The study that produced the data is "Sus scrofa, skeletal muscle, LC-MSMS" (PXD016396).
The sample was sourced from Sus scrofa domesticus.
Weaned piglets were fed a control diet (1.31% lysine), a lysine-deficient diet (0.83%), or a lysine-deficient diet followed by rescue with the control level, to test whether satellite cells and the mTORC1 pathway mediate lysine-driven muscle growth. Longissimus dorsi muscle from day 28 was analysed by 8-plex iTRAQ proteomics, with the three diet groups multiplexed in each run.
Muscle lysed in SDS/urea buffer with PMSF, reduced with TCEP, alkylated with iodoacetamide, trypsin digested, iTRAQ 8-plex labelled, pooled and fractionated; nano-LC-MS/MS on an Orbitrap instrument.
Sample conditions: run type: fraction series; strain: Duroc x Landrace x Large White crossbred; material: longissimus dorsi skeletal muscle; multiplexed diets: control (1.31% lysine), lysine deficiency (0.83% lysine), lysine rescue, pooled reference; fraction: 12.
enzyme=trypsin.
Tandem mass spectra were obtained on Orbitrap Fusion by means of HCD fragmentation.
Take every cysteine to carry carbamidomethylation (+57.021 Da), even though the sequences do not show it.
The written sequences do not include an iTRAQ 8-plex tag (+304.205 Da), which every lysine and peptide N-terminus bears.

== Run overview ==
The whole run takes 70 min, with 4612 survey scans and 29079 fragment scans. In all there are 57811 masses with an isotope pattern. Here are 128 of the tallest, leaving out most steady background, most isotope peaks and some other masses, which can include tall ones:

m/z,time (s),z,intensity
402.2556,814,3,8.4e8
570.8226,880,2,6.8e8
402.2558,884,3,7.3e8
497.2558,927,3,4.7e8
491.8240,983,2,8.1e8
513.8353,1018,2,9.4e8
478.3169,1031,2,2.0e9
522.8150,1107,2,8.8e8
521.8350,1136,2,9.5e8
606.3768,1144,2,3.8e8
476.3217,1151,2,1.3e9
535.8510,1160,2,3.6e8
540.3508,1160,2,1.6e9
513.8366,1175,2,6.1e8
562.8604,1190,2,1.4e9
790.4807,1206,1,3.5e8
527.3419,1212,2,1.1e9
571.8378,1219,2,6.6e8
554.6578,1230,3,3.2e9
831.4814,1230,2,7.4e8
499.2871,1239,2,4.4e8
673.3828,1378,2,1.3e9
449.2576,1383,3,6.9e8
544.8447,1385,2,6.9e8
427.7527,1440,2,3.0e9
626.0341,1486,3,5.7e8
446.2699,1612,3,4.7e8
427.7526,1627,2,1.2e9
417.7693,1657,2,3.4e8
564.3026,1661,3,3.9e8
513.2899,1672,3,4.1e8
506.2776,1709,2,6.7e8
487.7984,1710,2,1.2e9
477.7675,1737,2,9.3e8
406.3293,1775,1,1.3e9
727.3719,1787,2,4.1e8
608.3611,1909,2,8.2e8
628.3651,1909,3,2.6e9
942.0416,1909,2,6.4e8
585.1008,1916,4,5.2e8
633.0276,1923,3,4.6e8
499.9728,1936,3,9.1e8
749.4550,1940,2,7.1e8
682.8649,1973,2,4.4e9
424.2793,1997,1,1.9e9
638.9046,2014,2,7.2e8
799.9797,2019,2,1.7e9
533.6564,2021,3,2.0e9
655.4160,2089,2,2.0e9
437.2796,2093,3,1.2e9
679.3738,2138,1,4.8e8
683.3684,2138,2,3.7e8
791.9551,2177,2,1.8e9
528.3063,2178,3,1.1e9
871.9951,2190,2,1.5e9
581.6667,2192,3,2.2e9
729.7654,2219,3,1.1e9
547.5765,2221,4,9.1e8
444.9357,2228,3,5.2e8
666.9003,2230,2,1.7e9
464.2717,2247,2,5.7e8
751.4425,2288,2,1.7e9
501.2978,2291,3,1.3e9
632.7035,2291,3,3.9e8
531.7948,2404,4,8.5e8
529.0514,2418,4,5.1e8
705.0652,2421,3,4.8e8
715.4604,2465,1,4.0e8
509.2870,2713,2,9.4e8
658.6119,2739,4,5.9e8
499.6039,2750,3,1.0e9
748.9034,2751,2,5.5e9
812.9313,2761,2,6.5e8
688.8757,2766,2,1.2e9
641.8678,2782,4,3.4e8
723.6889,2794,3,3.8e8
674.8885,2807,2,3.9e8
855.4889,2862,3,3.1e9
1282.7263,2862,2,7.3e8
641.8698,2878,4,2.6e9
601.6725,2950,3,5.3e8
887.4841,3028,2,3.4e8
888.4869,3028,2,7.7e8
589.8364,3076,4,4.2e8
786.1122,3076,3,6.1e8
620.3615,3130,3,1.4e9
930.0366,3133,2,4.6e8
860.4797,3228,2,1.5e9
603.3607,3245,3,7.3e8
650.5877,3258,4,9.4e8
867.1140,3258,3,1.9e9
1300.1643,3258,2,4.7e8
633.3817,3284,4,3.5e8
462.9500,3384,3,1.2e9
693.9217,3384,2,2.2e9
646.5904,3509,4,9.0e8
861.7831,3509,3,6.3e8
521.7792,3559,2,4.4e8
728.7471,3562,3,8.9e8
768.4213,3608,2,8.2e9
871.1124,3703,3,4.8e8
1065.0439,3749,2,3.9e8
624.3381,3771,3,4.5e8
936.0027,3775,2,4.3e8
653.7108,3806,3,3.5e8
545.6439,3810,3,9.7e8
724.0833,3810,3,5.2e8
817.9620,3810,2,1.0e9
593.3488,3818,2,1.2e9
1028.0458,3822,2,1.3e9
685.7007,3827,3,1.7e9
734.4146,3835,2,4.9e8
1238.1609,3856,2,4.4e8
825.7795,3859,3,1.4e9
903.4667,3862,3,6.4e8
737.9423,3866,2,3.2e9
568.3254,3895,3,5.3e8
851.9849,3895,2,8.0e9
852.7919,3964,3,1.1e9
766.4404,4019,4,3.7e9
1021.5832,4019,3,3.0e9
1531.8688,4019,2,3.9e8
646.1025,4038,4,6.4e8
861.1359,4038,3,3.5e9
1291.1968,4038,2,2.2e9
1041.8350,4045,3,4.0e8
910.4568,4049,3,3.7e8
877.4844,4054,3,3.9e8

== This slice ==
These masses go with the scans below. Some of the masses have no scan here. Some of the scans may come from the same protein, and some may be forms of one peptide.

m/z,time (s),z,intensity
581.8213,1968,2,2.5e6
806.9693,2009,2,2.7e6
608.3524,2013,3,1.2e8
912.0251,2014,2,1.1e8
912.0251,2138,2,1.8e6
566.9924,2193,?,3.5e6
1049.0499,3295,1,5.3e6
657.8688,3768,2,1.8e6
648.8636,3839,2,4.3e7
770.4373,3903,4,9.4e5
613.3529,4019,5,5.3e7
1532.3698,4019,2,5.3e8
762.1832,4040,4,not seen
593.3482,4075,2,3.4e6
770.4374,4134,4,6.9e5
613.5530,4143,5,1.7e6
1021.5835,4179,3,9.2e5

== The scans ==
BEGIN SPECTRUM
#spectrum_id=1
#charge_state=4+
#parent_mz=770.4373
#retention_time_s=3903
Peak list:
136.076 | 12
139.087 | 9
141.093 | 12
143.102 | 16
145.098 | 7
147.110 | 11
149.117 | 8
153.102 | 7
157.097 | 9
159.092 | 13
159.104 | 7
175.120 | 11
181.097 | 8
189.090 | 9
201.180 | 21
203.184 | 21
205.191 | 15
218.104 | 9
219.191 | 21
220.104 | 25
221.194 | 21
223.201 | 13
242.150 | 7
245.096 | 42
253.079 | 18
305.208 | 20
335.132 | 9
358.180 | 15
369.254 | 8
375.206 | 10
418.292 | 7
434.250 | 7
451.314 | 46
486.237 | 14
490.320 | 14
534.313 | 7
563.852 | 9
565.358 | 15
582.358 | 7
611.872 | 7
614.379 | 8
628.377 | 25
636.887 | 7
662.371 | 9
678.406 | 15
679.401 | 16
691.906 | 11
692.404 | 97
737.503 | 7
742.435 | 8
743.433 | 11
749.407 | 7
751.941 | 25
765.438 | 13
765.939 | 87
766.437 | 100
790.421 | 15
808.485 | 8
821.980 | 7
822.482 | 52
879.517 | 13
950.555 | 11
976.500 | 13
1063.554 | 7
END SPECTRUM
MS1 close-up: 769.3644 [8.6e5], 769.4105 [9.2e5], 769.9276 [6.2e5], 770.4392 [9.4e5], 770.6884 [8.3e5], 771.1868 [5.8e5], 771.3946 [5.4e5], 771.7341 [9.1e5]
Rank 1: KIEFEQFLPM[Oxidation]LQAISNNK, very strong, 99%
Protein: Myosin light chain 1/3, skeletal muscle isoform (A0A4X1UWV2)
Explained peaks: 242.15 = int. LQ | 245.10 = int. PM[Oxidation] | 358.18 = int. LPM[Oxidation] | 369.25 = b1++ | 375.21 = y4-NH3++ | 451.31 = y1 | 486.24 = int. PM[Oxidation]LQ | 490.32 = b3++ | 563.85 = b4++ | 565.36 = y2 | 628.38 = b5++ | 662.37 = y3-NH3 | 679.40 = y3 | 692.40 = b6++ | 737.50 = b1 | 749.41 = y4-NH3 | 765.94 = b7++ | 766.44 = y4 | 822.48 = b8++ | 879.52 = y5 | 950.56 = y6

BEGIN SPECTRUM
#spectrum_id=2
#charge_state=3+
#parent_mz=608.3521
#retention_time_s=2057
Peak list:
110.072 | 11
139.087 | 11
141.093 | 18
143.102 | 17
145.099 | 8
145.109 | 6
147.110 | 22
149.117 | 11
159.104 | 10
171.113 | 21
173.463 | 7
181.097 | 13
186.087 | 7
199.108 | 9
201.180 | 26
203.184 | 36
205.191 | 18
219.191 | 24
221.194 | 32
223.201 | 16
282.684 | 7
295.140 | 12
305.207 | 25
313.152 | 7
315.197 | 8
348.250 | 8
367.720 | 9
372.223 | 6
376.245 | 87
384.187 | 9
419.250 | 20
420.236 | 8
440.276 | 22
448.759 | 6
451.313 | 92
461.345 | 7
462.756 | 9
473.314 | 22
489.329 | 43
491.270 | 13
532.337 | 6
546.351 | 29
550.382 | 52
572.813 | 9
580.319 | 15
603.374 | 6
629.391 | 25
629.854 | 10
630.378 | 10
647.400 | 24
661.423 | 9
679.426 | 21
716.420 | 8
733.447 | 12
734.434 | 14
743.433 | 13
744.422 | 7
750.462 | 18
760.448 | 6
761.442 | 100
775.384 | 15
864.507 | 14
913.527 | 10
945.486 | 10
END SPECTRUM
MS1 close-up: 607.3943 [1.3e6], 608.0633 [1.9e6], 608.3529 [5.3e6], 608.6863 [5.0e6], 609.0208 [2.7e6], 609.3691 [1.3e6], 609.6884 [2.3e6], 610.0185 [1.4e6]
Rank 1: ALGTNPTNAEVK, very strong, 99%
Protein: Myosin light chain 1/3, skeletal muscle isoform (A0A4X1UWV2)
Explained peaks: 171.11 = int. LG | 181.10 = int. PT-H2O | 186.09 = int. NA | 199.11 = int. PT | 348.25 = a1 | 376.25 = b1 | 384.19 = int. PTNA | 451.31 = y1 | 489.33 = b2 | 546.35 = b3 | 550.38 = y2 | 580.32 = y8-NH3++ | 629.39 = b4-H2O | 647.40 = b4 | 661.42 = y3-H2O | 679.43 = y3 | 733.45 = y4-NH3 | 743.43 = b5-H2O | 744.42 = b5-NH3 | 750.46 = y4 | 761.44 = b5 | 864.51 = y5

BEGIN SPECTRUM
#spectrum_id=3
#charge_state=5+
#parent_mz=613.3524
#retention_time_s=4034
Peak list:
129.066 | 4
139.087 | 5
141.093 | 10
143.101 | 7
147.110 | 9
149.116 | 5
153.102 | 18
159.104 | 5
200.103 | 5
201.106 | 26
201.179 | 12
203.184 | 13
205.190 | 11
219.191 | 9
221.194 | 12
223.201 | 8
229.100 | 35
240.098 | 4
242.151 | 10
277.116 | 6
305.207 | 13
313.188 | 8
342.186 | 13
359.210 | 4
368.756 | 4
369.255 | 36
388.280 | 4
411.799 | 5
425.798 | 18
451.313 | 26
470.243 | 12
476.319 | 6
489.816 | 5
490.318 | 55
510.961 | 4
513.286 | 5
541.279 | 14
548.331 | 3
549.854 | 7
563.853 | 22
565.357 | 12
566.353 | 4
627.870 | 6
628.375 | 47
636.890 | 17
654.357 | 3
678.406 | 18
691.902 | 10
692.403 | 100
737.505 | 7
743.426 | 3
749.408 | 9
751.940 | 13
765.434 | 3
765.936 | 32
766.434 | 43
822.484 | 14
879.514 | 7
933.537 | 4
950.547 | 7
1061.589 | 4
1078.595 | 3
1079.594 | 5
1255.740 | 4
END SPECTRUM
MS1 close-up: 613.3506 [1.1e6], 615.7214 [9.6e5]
Relative to scan 1, the neutral mass is about 15.99 Da lighter. Shared peaks include that scan's b6++, b7++, b8++, y1, y2, y4, y5 and y6.
Rank 1: KIEFEQFLPMLQAISNNK, very strong, 99%
Protein: Myosin light chain 1/3, skeletal muscle isoform (A0A4X1UWV2)
Explained peaks: 200.10 = int. QA | 201.11 = int. PM-CO | 229.10 = int. PM | 277.12 = int. EF | 369.26 = b1++ | 425.80 = b2++ | 451.31 = y1 | 490.32 = b3++ | 541.28 = int. PMLQA | 548.33 = y2-NH3 | 563.85 = b4++ | 565.36 = y2 | 628.38 = b5++ | 654.36 = int. PMLQAI | 692.40 = b6++ | 737.51 = b1 | 749.41 = y4-NH3 | 765.94 = b7++ | 766.43 = y4 | 822.48 = b8++ | 879.51 = y5 | 950.55 = y6 | 1061.59 = y7-NH3 | 1078.60 = y7 | 1255.74 = b5

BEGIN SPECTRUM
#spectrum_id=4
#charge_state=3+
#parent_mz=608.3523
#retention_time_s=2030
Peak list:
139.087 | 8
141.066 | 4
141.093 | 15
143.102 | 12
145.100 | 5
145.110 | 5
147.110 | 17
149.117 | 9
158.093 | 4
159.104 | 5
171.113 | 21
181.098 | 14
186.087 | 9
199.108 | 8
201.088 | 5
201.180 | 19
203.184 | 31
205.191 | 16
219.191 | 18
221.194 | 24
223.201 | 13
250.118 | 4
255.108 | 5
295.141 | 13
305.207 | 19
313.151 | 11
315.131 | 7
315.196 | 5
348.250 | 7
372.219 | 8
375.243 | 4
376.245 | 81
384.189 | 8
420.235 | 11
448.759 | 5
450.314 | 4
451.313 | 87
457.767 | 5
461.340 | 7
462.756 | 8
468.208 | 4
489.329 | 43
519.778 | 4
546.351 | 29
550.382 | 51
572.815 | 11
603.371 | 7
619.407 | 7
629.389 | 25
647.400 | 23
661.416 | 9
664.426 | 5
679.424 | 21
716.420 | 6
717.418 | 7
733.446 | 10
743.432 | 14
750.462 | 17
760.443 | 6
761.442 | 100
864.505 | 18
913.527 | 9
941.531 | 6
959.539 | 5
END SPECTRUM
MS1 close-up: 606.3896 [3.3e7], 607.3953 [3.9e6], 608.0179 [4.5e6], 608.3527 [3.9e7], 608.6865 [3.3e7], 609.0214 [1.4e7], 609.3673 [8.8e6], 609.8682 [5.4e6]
The same precursor as scan 2 and at about the same time. Recurring here: scan 2's b3, b4, b5, y1, y2, y3, y4 and y5.
Rank 1: ALGTNPTNAEVK, very strong, 99%
Protein: Myosin light chain 1/3, skeletal muscle isoform (A0A4X1UWV2)
Explained peaks: 158.09 = int. NA-CO | 171.11 = int. LG | 181.10 = int. PT-H2O | 186.09 = int. NA | 199.11 = int. PT | 201.09 = int. AE | 348.25 = a1 | 376.25 = b1 | 451.31 = y1 | 461.34 = a2 | 489.33 = b2 | 546.35 = b3 | 550.38 = y2 | 619.41 = a4 | 629.39 = b4-H2O | 647.40 = b4 | 661.42 = y3-H2O | 679.42 = y3 | 733.45 = a5 | 743.43 = b5-H2O | 750.46 = y4 | 761.44 = b5 | 864.51 = y5 | 941.53 = b7-H2O | 959.54 = b7

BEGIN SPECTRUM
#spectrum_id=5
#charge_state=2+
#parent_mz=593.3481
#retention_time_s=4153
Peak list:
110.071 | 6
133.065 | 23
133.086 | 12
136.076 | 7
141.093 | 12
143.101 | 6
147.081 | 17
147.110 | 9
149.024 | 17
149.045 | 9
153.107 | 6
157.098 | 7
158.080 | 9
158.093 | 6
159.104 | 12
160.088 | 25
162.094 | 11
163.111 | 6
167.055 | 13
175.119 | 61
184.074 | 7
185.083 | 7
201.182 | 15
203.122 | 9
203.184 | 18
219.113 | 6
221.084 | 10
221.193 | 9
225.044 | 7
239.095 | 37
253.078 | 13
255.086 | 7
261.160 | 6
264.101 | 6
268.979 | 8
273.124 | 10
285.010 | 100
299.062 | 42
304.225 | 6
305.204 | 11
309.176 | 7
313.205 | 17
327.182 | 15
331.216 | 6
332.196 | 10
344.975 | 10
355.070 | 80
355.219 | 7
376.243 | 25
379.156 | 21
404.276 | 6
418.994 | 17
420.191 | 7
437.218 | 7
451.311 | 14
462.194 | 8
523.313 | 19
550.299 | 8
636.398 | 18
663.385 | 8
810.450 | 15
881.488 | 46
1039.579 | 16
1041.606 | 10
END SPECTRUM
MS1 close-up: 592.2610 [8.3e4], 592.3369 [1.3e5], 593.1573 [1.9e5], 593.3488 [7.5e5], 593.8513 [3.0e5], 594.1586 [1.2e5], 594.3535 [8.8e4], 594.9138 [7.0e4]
Rank 1: AFLLFDR, very strong, 98%
Protein: Myosin light chain 1/3, skeletal muscle isoform (A0A4X1UWV2)
Explained peaks: 158.09 = y1-NH3 | 175.12 = y1 | 273.12 = y2-NH3 | 332.20 = y5++ | 420.19 = y3-NH3 | 437.22 = y3 | 523.31 = b2 | 550.30 = y4 | 636.40 = b3 | 663.39 = y5 | 810.45 = y6

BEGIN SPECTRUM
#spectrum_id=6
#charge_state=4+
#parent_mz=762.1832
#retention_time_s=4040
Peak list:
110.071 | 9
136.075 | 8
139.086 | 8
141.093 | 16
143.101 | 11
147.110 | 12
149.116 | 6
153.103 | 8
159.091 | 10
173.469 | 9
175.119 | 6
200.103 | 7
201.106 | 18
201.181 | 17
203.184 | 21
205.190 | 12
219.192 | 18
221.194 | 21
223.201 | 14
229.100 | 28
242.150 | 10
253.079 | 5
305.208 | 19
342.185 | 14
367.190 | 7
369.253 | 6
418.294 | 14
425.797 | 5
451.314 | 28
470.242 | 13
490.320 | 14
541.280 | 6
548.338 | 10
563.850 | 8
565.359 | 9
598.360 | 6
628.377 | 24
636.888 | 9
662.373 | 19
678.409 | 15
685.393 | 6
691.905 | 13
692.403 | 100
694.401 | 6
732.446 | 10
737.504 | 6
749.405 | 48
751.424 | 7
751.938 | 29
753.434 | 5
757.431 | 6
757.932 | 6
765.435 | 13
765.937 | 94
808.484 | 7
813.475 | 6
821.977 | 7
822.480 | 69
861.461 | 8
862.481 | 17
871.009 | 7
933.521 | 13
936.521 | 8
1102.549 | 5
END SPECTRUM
Compared with scan 3, the neutral mass is about 17.02 Da lighter. Shared peaks include that scan's b3++, b4++, b5++, b6++, b7++, b8++, y1 and y2. Moved by the same mass: scan 3's y4 to 749.41, y5 to 862.48, y6 to 933.52.
Rank 1: KIEFEQFLPMLQAISN[Ammonia-loss]NK, weak, 60%; KIEFEQFLPMLQAISNN[Ammonia-loss]K, very weak, 10%
The peaks do not settle the modification site.
Protein: Myosin light chain 1/3, skeletal muscle isoform (A0A4X1UWV2), if the peptide is right
Explained peaks (first sequence): 200.10 = int. QA | 201.11 = int. PM-CO | 229.10 = int. PM | 242.15 = int. LQ | 305.21 = intact tag | 342.19 = int. LPM | 369.25 = b1++ | 425.80 = b2++ | 451.31 = y1 | 470.24 = int. PMLQ | 490.32 = b3++ | 548.34 = y2-NH3 | 563.85 = b4++ | 565.36 = y2 | 628.38 = b5++ | 662.37 = y3 | 692.40 = b6++ | 737.50 = b1 | 749.41 = y4 | 757.43 = b7-NH3++ | 757.93 = precursor-NH3++++ | 765.94 = b7++ | 813.48 = b8-H2O++ | 822.48 = b8++ | 862.48 = y5 | 871.01 = b9++ | 933.52 = y6 | 936.52 = b10++

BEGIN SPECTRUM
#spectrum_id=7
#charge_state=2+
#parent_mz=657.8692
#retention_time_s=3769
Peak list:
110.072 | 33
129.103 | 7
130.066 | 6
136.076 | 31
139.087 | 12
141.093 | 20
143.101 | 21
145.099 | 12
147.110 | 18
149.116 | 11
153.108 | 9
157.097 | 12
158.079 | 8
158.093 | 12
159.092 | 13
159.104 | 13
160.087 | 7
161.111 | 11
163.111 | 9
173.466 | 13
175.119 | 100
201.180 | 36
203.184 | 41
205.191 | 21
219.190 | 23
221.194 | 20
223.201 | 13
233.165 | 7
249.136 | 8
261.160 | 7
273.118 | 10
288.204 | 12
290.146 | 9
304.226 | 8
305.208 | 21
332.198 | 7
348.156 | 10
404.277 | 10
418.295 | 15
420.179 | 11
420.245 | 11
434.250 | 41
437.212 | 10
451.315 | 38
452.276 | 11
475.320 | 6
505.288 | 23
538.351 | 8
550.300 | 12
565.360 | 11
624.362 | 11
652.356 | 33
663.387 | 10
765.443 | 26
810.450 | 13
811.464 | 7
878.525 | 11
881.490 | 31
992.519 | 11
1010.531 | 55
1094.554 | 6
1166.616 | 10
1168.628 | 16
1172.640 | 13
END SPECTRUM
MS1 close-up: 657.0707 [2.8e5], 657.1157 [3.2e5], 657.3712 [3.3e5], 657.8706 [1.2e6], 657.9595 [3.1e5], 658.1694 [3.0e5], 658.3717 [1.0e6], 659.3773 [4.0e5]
Against scan 5, the neutral mass is about 129.04 Da heavier. Shared peaks include scan 5's y1, y3, y4, y5, y5++ and y6. Moved by the same mass: scan 5's b2 to 652.36 (b3 here), b3 to 765.44 (b4 here).
Rank 1: EAFLLFDR, very strong, 99%
Protein: Myosin light chain 1/3, skeletal muscle isoform (A0A4X1UWV2)
Explained peaks: 158.09 = y1-NH3 | 175.12 = y1 | 273.12 = y2-NH3 | 290.15 = y2 | 332.20 = y5++ | 434.25 = b1 | 437.21 = y3 | 505.29 = b2 | 550.30 = y4 | 624.36 = a3 | 652.36 = b3 | 663.39 = y5 | 765.44 = b4 | 810.45 = y6 | 878.53 = b5 | 881.49 = y7

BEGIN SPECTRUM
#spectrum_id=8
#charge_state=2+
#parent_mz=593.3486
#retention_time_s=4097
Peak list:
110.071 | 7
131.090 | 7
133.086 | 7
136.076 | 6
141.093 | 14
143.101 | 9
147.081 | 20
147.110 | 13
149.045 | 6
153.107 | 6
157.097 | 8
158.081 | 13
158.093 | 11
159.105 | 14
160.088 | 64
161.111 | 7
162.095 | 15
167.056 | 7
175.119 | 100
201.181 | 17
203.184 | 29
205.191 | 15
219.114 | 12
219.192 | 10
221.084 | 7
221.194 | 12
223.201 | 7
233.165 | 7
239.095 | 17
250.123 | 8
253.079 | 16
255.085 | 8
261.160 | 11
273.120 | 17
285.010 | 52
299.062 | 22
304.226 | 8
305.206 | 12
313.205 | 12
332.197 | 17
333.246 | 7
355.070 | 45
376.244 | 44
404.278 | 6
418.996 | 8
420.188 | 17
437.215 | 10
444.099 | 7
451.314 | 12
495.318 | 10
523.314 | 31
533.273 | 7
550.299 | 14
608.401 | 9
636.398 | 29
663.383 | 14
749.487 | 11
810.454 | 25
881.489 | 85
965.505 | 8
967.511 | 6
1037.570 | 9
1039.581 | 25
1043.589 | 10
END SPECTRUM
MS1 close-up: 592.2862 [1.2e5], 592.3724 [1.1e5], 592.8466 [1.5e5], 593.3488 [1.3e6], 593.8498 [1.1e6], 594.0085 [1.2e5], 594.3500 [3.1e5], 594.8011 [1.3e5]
The same precursor as scan 5. Shared peaks include scan 5's b2, b3, y1, y3, y4, y5, y5++ and y6.
Rank 1: AFLLFDR, very strong, 98%
Protein: Myosin light chain 1/3, skeletal muscle isoform (A0A4X1UWV2)
Explained peaks: 158.09 = y1-NH3 | 175.12 = y1 | 273.12 = y2-NH3 | 332.20 = y5++ | 420.19 = y3-NH3 | 437.22 = y3 | 495.32 = a2 | 523.31 = b2 | 533.27 = y4-NH3 | 550.30 = y4 | 608.40 = a3 | 636.40 = b3 | 663.38 = y5 | 749.49 = b4 | 810.45 = y6

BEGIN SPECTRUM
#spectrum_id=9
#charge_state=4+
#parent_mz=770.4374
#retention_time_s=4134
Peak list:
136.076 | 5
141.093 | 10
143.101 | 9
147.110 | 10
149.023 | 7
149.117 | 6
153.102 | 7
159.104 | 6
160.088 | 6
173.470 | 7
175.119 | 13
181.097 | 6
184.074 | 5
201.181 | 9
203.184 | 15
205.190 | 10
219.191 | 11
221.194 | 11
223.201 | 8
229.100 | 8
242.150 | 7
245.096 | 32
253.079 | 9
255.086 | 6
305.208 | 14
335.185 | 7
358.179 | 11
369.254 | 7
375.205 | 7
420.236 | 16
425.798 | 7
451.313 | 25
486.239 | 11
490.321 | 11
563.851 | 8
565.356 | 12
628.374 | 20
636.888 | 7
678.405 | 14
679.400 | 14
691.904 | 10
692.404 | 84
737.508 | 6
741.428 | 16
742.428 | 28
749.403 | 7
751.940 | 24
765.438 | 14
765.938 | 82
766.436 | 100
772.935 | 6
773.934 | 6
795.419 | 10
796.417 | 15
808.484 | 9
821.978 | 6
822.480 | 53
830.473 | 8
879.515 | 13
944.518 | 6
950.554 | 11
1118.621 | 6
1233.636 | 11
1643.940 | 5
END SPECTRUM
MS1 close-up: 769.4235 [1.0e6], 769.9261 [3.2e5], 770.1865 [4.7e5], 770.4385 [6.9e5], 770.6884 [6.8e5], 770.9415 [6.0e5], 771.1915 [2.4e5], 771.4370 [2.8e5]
The same precursor as scan 1, but 4 min later. The peaks in common include that scan's b7++, b8++, y1, y2, y3, y4, y5 and y6.
Rank 1: KIEFEQFLPM[Oxidation]LQAISNNK, very strong, 99%
Protein: Myosin light chain 1/3, skeletal muscle isoform (A0A4X1UWV2)
Explained peaks: 242.15 = int. LQ | 245.10 = int. PM[Oxidation] | 305.21 = intact tag | 358.18 = int. LPM[Oxidation] | 369.25 = b1++ | 375.21 = y4-NH3++ | 425.80 = b2++ | 451.31 = y1 | 490.32 = b3++ | 563.85 = b4++ | 565.36 = y2 | 628.37 = b5++ | 679.40 = y3 | 692.40 = b6++ | 737.51 = b1 | 749.40 = y4-NH3 | 765.94 = b7++ | 766.44 = y4 | 822.48 = b8++ | 879.52 = y5 | 944.52 = b10++ | 950.55 = y6 | 1643.94 = b8

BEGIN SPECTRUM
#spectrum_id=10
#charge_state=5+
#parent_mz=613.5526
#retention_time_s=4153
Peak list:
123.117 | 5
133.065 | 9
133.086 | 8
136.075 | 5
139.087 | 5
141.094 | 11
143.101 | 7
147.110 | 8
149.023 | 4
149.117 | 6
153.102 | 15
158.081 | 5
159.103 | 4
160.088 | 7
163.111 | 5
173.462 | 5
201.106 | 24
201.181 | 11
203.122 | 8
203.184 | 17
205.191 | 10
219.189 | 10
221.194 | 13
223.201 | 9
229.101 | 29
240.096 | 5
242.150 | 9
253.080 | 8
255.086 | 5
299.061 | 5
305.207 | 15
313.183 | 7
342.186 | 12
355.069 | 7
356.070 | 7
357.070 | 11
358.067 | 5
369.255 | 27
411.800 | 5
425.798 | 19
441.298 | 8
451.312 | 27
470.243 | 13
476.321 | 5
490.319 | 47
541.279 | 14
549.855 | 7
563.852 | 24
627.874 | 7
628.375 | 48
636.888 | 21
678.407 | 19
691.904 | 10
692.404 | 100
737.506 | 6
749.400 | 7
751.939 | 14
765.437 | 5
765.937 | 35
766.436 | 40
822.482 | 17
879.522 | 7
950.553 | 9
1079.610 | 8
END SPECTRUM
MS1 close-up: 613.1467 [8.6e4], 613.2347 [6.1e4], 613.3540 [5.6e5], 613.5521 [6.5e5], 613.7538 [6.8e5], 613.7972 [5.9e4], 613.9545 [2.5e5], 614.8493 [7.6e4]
Rank 1: KIEFEQFLPMLQAISNNK via the M+1 peak, strong, 90%; KIEFEQFLPMLQ[Deamidated]AISNNK, very weak, 10%
Either deamidation, or the instrument picked a heavier isotope.
Protein: Myosin light chain 1/3, skeletal muscle isoform (A0A4X1UWV2)
Explained peaks (first sequence): 201.11 = int. PM-CO | 229.10 = int. PM | 242.15 = int. LQ | 313.18 = int. LQA | 369.26 = b1++ | 425.80 = b2++ | 451.31 = y1 | 470.24 = int. PMLQ | 490.32 = b3++ | 541.28 = int. PMLQA | 563.85 = b4++ | 628.38 = b5++ | 692.40 = b6++ | 737.51 = b1 | 749.40 = y4-NH3 | 765.94 = b7++ | 766.44 = y4 | 822.48 = b8++ | 879.52 = y5 | 950.55 = y6

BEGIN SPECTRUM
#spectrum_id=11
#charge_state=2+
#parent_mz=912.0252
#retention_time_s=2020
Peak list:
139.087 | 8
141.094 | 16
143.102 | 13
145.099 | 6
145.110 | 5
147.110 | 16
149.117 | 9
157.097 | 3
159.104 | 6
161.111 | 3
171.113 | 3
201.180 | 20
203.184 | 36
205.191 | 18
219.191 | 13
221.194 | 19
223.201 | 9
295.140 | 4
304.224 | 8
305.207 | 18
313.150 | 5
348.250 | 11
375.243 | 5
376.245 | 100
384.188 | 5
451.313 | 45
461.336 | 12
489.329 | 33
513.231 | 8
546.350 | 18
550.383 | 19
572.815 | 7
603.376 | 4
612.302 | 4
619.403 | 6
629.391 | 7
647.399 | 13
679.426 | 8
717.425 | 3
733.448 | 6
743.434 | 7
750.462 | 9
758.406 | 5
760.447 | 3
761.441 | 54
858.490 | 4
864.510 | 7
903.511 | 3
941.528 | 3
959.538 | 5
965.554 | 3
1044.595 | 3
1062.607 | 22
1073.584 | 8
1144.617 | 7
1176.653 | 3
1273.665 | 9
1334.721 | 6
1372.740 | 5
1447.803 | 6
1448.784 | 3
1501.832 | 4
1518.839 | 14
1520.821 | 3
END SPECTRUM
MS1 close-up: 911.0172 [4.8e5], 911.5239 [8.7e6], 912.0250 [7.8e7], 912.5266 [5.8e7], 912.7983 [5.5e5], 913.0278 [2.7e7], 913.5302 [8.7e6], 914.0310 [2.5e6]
The same neutral mass as scan 4, at another charge and at about the same time. The peaks in common include that scan's b4, b5, b7, y1, y2, y3, y4 and y5.
Rank 1: ALGTNPTNAEVK, very strong, 99%
Protein: Myosin light chain 1/3, skeletal muscle isoform (A0A4X1UWV2)
Explained peaks: 171.11 = int. LG | 295.14 = int. TNP-H2O | 313.15 = int. TNP | 348.25 = a1 | 376.25 = b1 | 384.19 = int. PTNA | 451.31 = y1 | 461.34 = a2 | 489.33 = b2 | 513.23 = int. PTNAE | 546.35 = b3 | 550.38 = y2 | 619.40 = a4 | 629.39 = b4-H2O | 647.40 = b4 | 679.43 = y3 | 733.45 = y4-NH3 | 743.43 = b5-H2O | 750.46 = y4 | 761.44 = b5 | 858.49 = b6 | 864.51 = y5 | 903.51 = precursor-NH3++ | 941.53 = b7-H2O | 959.54 = b7 | 965.55 = y6 | 1044.60 = y7-H2O | 1062.61 = y7 | 1073.58 = b8 | 1144.62 = b9 | 1176.65 = y8 | 1273.67 = b10 | 1334.72 = y10 | 1372.74 = b11 | 1447.80 = y11

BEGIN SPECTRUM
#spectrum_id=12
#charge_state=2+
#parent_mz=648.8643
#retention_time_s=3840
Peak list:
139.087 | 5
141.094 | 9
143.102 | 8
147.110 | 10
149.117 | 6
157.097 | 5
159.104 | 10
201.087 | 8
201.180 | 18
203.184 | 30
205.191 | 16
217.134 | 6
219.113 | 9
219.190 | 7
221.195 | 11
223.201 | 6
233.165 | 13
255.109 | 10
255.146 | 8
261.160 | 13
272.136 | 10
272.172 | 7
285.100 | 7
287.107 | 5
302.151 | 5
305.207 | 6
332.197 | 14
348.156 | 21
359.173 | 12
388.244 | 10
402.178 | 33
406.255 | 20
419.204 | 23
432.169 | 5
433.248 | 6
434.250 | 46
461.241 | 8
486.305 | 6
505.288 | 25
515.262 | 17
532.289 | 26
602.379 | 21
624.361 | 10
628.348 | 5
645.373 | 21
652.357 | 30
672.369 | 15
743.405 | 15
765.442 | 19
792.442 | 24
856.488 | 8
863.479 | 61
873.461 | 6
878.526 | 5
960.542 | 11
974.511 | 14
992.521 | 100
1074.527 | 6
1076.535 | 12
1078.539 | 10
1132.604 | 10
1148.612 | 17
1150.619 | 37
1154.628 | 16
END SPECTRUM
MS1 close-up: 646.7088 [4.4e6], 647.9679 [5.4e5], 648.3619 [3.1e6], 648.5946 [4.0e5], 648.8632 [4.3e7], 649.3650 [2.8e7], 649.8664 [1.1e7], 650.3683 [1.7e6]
Compared with scan 7, this peptide measures about 18.01 Da lighter. The peaks in common include scan 7's b2, b3, b4 and b5. Moved by the same mass: that scan's y2 to 272.14, y3 to 419.20, y4 to 532.29, y5 to 645.37, y6 to 792.44.
Rank 1: EAFLLFD[Dehydrated]R, strong, 85%
Protein: Myosin light chain 1/3, skeletal muscle isoform (A0A4X1UWV2)
Explained peaks: 255.11 = y2-NH3 | 272.14 = y2 | 332.20 = int. AFL | 402.18 = y3-NH3 | 419.20 = y3 | 505.29 = b2 | 515.26 = y4-NH3 | 532.29 = y4 | 624.36 = a3 | 628.35 = y5-NH3 | 645.37 = y5 | 652.36 = b3 | 765.44 = b4 | 792.44 = y6 | 863.48 = y7 | 878.53 = b5

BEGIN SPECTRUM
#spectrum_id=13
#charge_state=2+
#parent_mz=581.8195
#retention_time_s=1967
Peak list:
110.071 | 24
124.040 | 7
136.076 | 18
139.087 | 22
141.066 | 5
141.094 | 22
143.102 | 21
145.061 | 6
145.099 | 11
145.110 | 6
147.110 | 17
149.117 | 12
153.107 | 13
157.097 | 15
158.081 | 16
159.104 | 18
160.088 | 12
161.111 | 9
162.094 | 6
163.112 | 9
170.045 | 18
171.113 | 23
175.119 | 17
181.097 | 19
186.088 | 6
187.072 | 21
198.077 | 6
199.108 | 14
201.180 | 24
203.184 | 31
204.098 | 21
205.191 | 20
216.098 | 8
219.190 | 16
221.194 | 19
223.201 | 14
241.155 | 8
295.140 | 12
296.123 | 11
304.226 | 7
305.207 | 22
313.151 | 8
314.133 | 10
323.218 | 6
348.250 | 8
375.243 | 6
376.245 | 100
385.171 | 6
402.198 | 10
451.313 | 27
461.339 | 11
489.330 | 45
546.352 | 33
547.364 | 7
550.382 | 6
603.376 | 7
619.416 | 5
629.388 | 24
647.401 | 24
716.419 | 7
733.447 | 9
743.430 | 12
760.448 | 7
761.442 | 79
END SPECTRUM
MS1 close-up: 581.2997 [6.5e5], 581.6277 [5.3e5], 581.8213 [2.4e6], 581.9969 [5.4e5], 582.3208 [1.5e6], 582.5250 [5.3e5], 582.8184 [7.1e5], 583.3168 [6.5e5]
Compared with scan 2, this peptide measures about 660.41 Da lighter. The peaks in common include scan 2's b1, b2, b3, b4 and b5. Shifted by that mass: scan 2's y5 to 204.10 (y2 here).
Rank 1: ALGTNPTNA, very strong, 99%
Protein: Myosin light chain 1/3, skeletal muscle isoform (A0A4X1UWV2)
Explained peaks: 186.09 = y2-H2O | 187.07 = y2-NH3 | 204.10 = y2 | 295.14 = int. TNP-H2O | 313.15 = int. TNP | 348.25 = a1 | 376.25 = b1 | 385.17 = y4-NH3 | 402.20 = y4 | 461.34 = a2 | 489.33 = b2 | 546.35 = b3 | 629.39 = b4-H2O | 647.40 = b4 | 733.45 = a5 | 743.43 = b5-H2O | 761.44 = b5

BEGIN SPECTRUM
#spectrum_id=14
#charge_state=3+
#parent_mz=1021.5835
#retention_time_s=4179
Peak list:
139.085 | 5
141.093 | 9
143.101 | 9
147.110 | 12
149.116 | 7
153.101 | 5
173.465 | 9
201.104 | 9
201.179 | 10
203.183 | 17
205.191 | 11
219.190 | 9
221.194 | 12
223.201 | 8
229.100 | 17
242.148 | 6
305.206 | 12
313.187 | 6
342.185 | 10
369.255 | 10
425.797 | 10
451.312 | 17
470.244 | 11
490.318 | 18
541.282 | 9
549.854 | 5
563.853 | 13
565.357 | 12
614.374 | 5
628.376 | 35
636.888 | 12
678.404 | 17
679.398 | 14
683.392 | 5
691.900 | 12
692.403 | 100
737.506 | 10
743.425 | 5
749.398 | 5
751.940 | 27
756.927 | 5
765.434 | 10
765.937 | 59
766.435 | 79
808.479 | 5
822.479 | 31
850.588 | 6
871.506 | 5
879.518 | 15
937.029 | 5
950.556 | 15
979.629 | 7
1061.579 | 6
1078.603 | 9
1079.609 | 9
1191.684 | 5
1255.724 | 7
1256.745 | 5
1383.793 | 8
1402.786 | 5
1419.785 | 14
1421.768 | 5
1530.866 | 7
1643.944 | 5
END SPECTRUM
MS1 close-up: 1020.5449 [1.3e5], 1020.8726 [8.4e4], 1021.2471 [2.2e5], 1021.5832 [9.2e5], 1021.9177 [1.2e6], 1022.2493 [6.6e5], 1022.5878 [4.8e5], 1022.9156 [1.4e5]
The same neutral mass as scan 3, at another charge, but 2 min later. Recurring here: scan 3's b7++, b8++, y1, y2, y4, y5, y6 and y7.
Rank 1: KIEFEQFLPMLQAISNNK, very strong, 99%
Protein: Myosin light chain 1/3, skeletal muscle isoform (A0A4X1UWV2)
Explained peaks: 201.10 = int. PM-CO | 229.10 = int. PM | 242.15 = int. LQ | 313.19 = int. LQA | 369.26 = b1++ | 425.80 = b2++ | 451.31 = y1 | 490.32 = b3++ | 563.85 = b4++ | 565.36 = y2 | 628.38 = b5++ | 679.40 = y3 | 683.39 = b6-H2O++ | 692.40 = b6++ | 737.51 = b1 | 749.40 = y4-NH3 | 756.93 = b7-H2O++ | 765.94 = b7++ | 766.44 = y4 | 822.48 = b8++ | 850.59 = b2 | 879.52 = y5 | 950.56 = y6 | 979.63 = b3 | 1061.58 = y7-NH3 | 1078.60 = y7 | 1079.61 = y7 isotope | 1191.68 = y8 | 1255.72 = b5 | 1383.79 = b6 | 1419.79 = y10 | 1530.87 = b7 | 1643.94 = b8

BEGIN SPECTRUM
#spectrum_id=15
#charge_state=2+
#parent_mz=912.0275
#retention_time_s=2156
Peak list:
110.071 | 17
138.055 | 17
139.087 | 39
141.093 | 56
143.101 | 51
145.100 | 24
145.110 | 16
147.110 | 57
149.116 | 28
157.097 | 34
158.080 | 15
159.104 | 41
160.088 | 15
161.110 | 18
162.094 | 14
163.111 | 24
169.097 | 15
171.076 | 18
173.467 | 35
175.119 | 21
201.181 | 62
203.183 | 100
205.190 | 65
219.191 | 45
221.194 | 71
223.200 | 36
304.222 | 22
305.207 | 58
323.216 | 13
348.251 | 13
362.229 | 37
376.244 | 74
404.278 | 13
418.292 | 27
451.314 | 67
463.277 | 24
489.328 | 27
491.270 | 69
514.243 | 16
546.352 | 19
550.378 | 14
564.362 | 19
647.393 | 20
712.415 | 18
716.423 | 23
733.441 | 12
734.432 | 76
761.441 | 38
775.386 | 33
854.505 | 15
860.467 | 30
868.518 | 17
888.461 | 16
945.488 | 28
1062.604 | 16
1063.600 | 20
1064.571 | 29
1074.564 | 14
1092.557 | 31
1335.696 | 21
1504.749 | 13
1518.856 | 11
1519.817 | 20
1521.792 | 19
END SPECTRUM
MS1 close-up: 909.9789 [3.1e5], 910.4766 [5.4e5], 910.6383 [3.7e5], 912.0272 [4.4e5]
Same precursor as scan 11, but 2 min later. Shared peaks include scan 11's b1, b2, b3, b4, b5, y1, y2 and y7.
Rank 1: ALGTNPTNAEVK, very strong, 99%
Protein: Myosin light chain 1/3, skeletal muscle isoform (A0A4X1UWV2)
Explained peaks: 305.21 = intact tag | 348.25 = a1 | 376.24 = b1 | 451.31 = y1 | 489.33 = b2 | 546.35 = b3 | 550.38 = y2 | 647.39 = b4 | 733.44 = y4-NH3 | 761.44 = b5 | 1062.60 = y7 | 1063.60 = y7 isotope

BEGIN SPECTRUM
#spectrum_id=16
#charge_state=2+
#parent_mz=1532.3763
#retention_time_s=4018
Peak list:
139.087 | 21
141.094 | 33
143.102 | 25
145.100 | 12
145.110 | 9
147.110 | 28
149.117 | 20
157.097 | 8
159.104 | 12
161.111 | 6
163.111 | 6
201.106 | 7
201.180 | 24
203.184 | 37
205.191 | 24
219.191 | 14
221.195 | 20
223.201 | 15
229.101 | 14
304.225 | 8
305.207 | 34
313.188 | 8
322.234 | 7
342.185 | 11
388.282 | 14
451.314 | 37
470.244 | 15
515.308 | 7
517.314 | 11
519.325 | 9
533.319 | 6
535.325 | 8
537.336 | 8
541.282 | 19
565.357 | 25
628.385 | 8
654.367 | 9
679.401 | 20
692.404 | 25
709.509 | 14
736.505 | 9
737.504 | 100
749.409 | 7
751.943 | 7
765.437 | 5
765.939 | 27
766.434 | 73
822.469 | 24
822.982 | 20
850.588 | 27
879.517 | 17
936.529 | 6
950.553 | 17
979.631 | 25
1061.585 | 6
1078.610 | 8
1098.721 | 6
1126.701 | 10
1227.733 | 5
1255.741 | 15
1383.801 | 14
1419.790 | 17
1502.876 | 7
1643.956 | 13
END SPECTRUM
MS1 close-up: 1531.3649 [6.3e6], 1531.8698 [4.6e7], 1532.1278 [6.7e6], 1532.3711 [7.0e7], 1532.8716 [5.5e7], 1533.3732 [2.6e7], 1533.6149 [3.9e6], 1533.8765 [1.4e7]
Rank 1: KIEFEQFLPMLQAISNNK via the M+1 peak, very strong, 99%
Protein: Myosin light chain 1/3, skeletal muscle isoform (A0A4X1UWV2)
Explained peaks: 201.11 = int. PM-CO | 229.10 = int. PM | 313.19 = int. LQA | 342.19 = int. LPM | 451.31 = y1 | 565.36 = y2 | 679.40 = y3 | 709.51 = a1 | 737.50 = b1 | 749.41 = y4-NH3 | 766.43 = y4 | 850.59 = b2 | 879.52 = y5 | 936.53 = b10++ | 950.55 = y6 | 979.63 = b3 | 1061.59 = y7-NH3 | 1078.61 = y7 | 1126.70 = b4 | 1255.74 = b5 | 1383.80 = b6 | 1419.79 = y10 | 1643.96 = b8

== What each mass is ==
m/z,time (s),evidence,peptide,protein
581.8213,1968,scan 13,ALGTNPTNA,"Myosin light chain 1/3, skeletal muscle isoform (A0A4X1UWV2)"
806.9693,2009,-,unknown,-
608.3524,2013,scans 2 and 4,ALGTNPTNAEVK,"Myosin light chain 1/3, skeletal muscle isoform (A0A4X1UWV2)"
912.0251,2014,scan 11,ALGTNPTNAEVK,"Myosin light chain 1/3, skeletal muscle isoform (A0A4X1UWV2)"
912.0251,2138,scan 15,ALGTNPTNAEVK,"Myosin light chain 1/3, skeletal muscle isoform (A0A4X1UWV2)"
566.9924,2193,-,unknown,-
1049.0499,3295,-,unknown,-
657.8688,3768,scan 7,EAFLLFDR,"Myosin light chain 1/3, skeletal muscle isoform (A0A4X1UWV2)"
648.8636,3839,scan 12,EAFLLFD[Dehydrated]R,"Myosin light chain 1/3, skeletal muscle isoform (A0A4X1UWV2)"
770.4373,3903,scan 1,KIEFEQFLPM[Oxidation]LQAISNNK,"Myosin light chain 1/3, skeletal muscle isoform (A0A4X1UWV2)"
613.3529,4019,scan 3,KIEFEQFLPMLQAISNNK,"Myosin light chain 1/3, skeletal muscle isoform (A0A4X1UWV2)"
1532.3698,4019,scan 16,KIEFEQFLPMLQAISNNK via the M+1 peak,"Myosin light chain 1/3, skeletal muscle isoform (A0A4X1UWV2)"
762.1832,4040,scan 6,KIEFEQFLPMLQAISN[Ammonia-loss]NK (uncertain),"Myosin light chain 1/3, skeletal muscle isoform (A0A4X1UWV2), if the peptide is right"
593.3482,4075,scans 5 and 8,AFLLFDR,"Myosin light chain 1/3, skeletal muscle isoform (A0A4X1UWV2)"
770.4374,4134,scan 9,KIEFEQFLPM[Oxidation]LQAISNNK,"Myosin light chain 1/3, skeletal muscle isoform (A0A4X1UWV2)"
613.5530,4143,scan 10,KIEFEQFLPMLQAISNNK via the M+1 peak,"Myosin light chain 1/3, skeletal muscle isoform (A0A4X1UWV2)"
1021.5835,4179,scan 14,KIEFEQFLPMLQAISNNK,"Myosin light chain 1/3, skeletal muscle isoform (A0A4X1UWV2)"

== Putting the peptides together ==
- Scans 1, 2, 3, 4, 5, 7, 8, 9, 10, 11, 12, 13, 14, 15 and 16: 5 peptides of Myosin light chain 1/3, skeletal muscle isoform (A0A4X1UWV2). These scans cover residues 180-187, 204-215 and 230-247 of its 317 residues. Scan 6 may belong here too.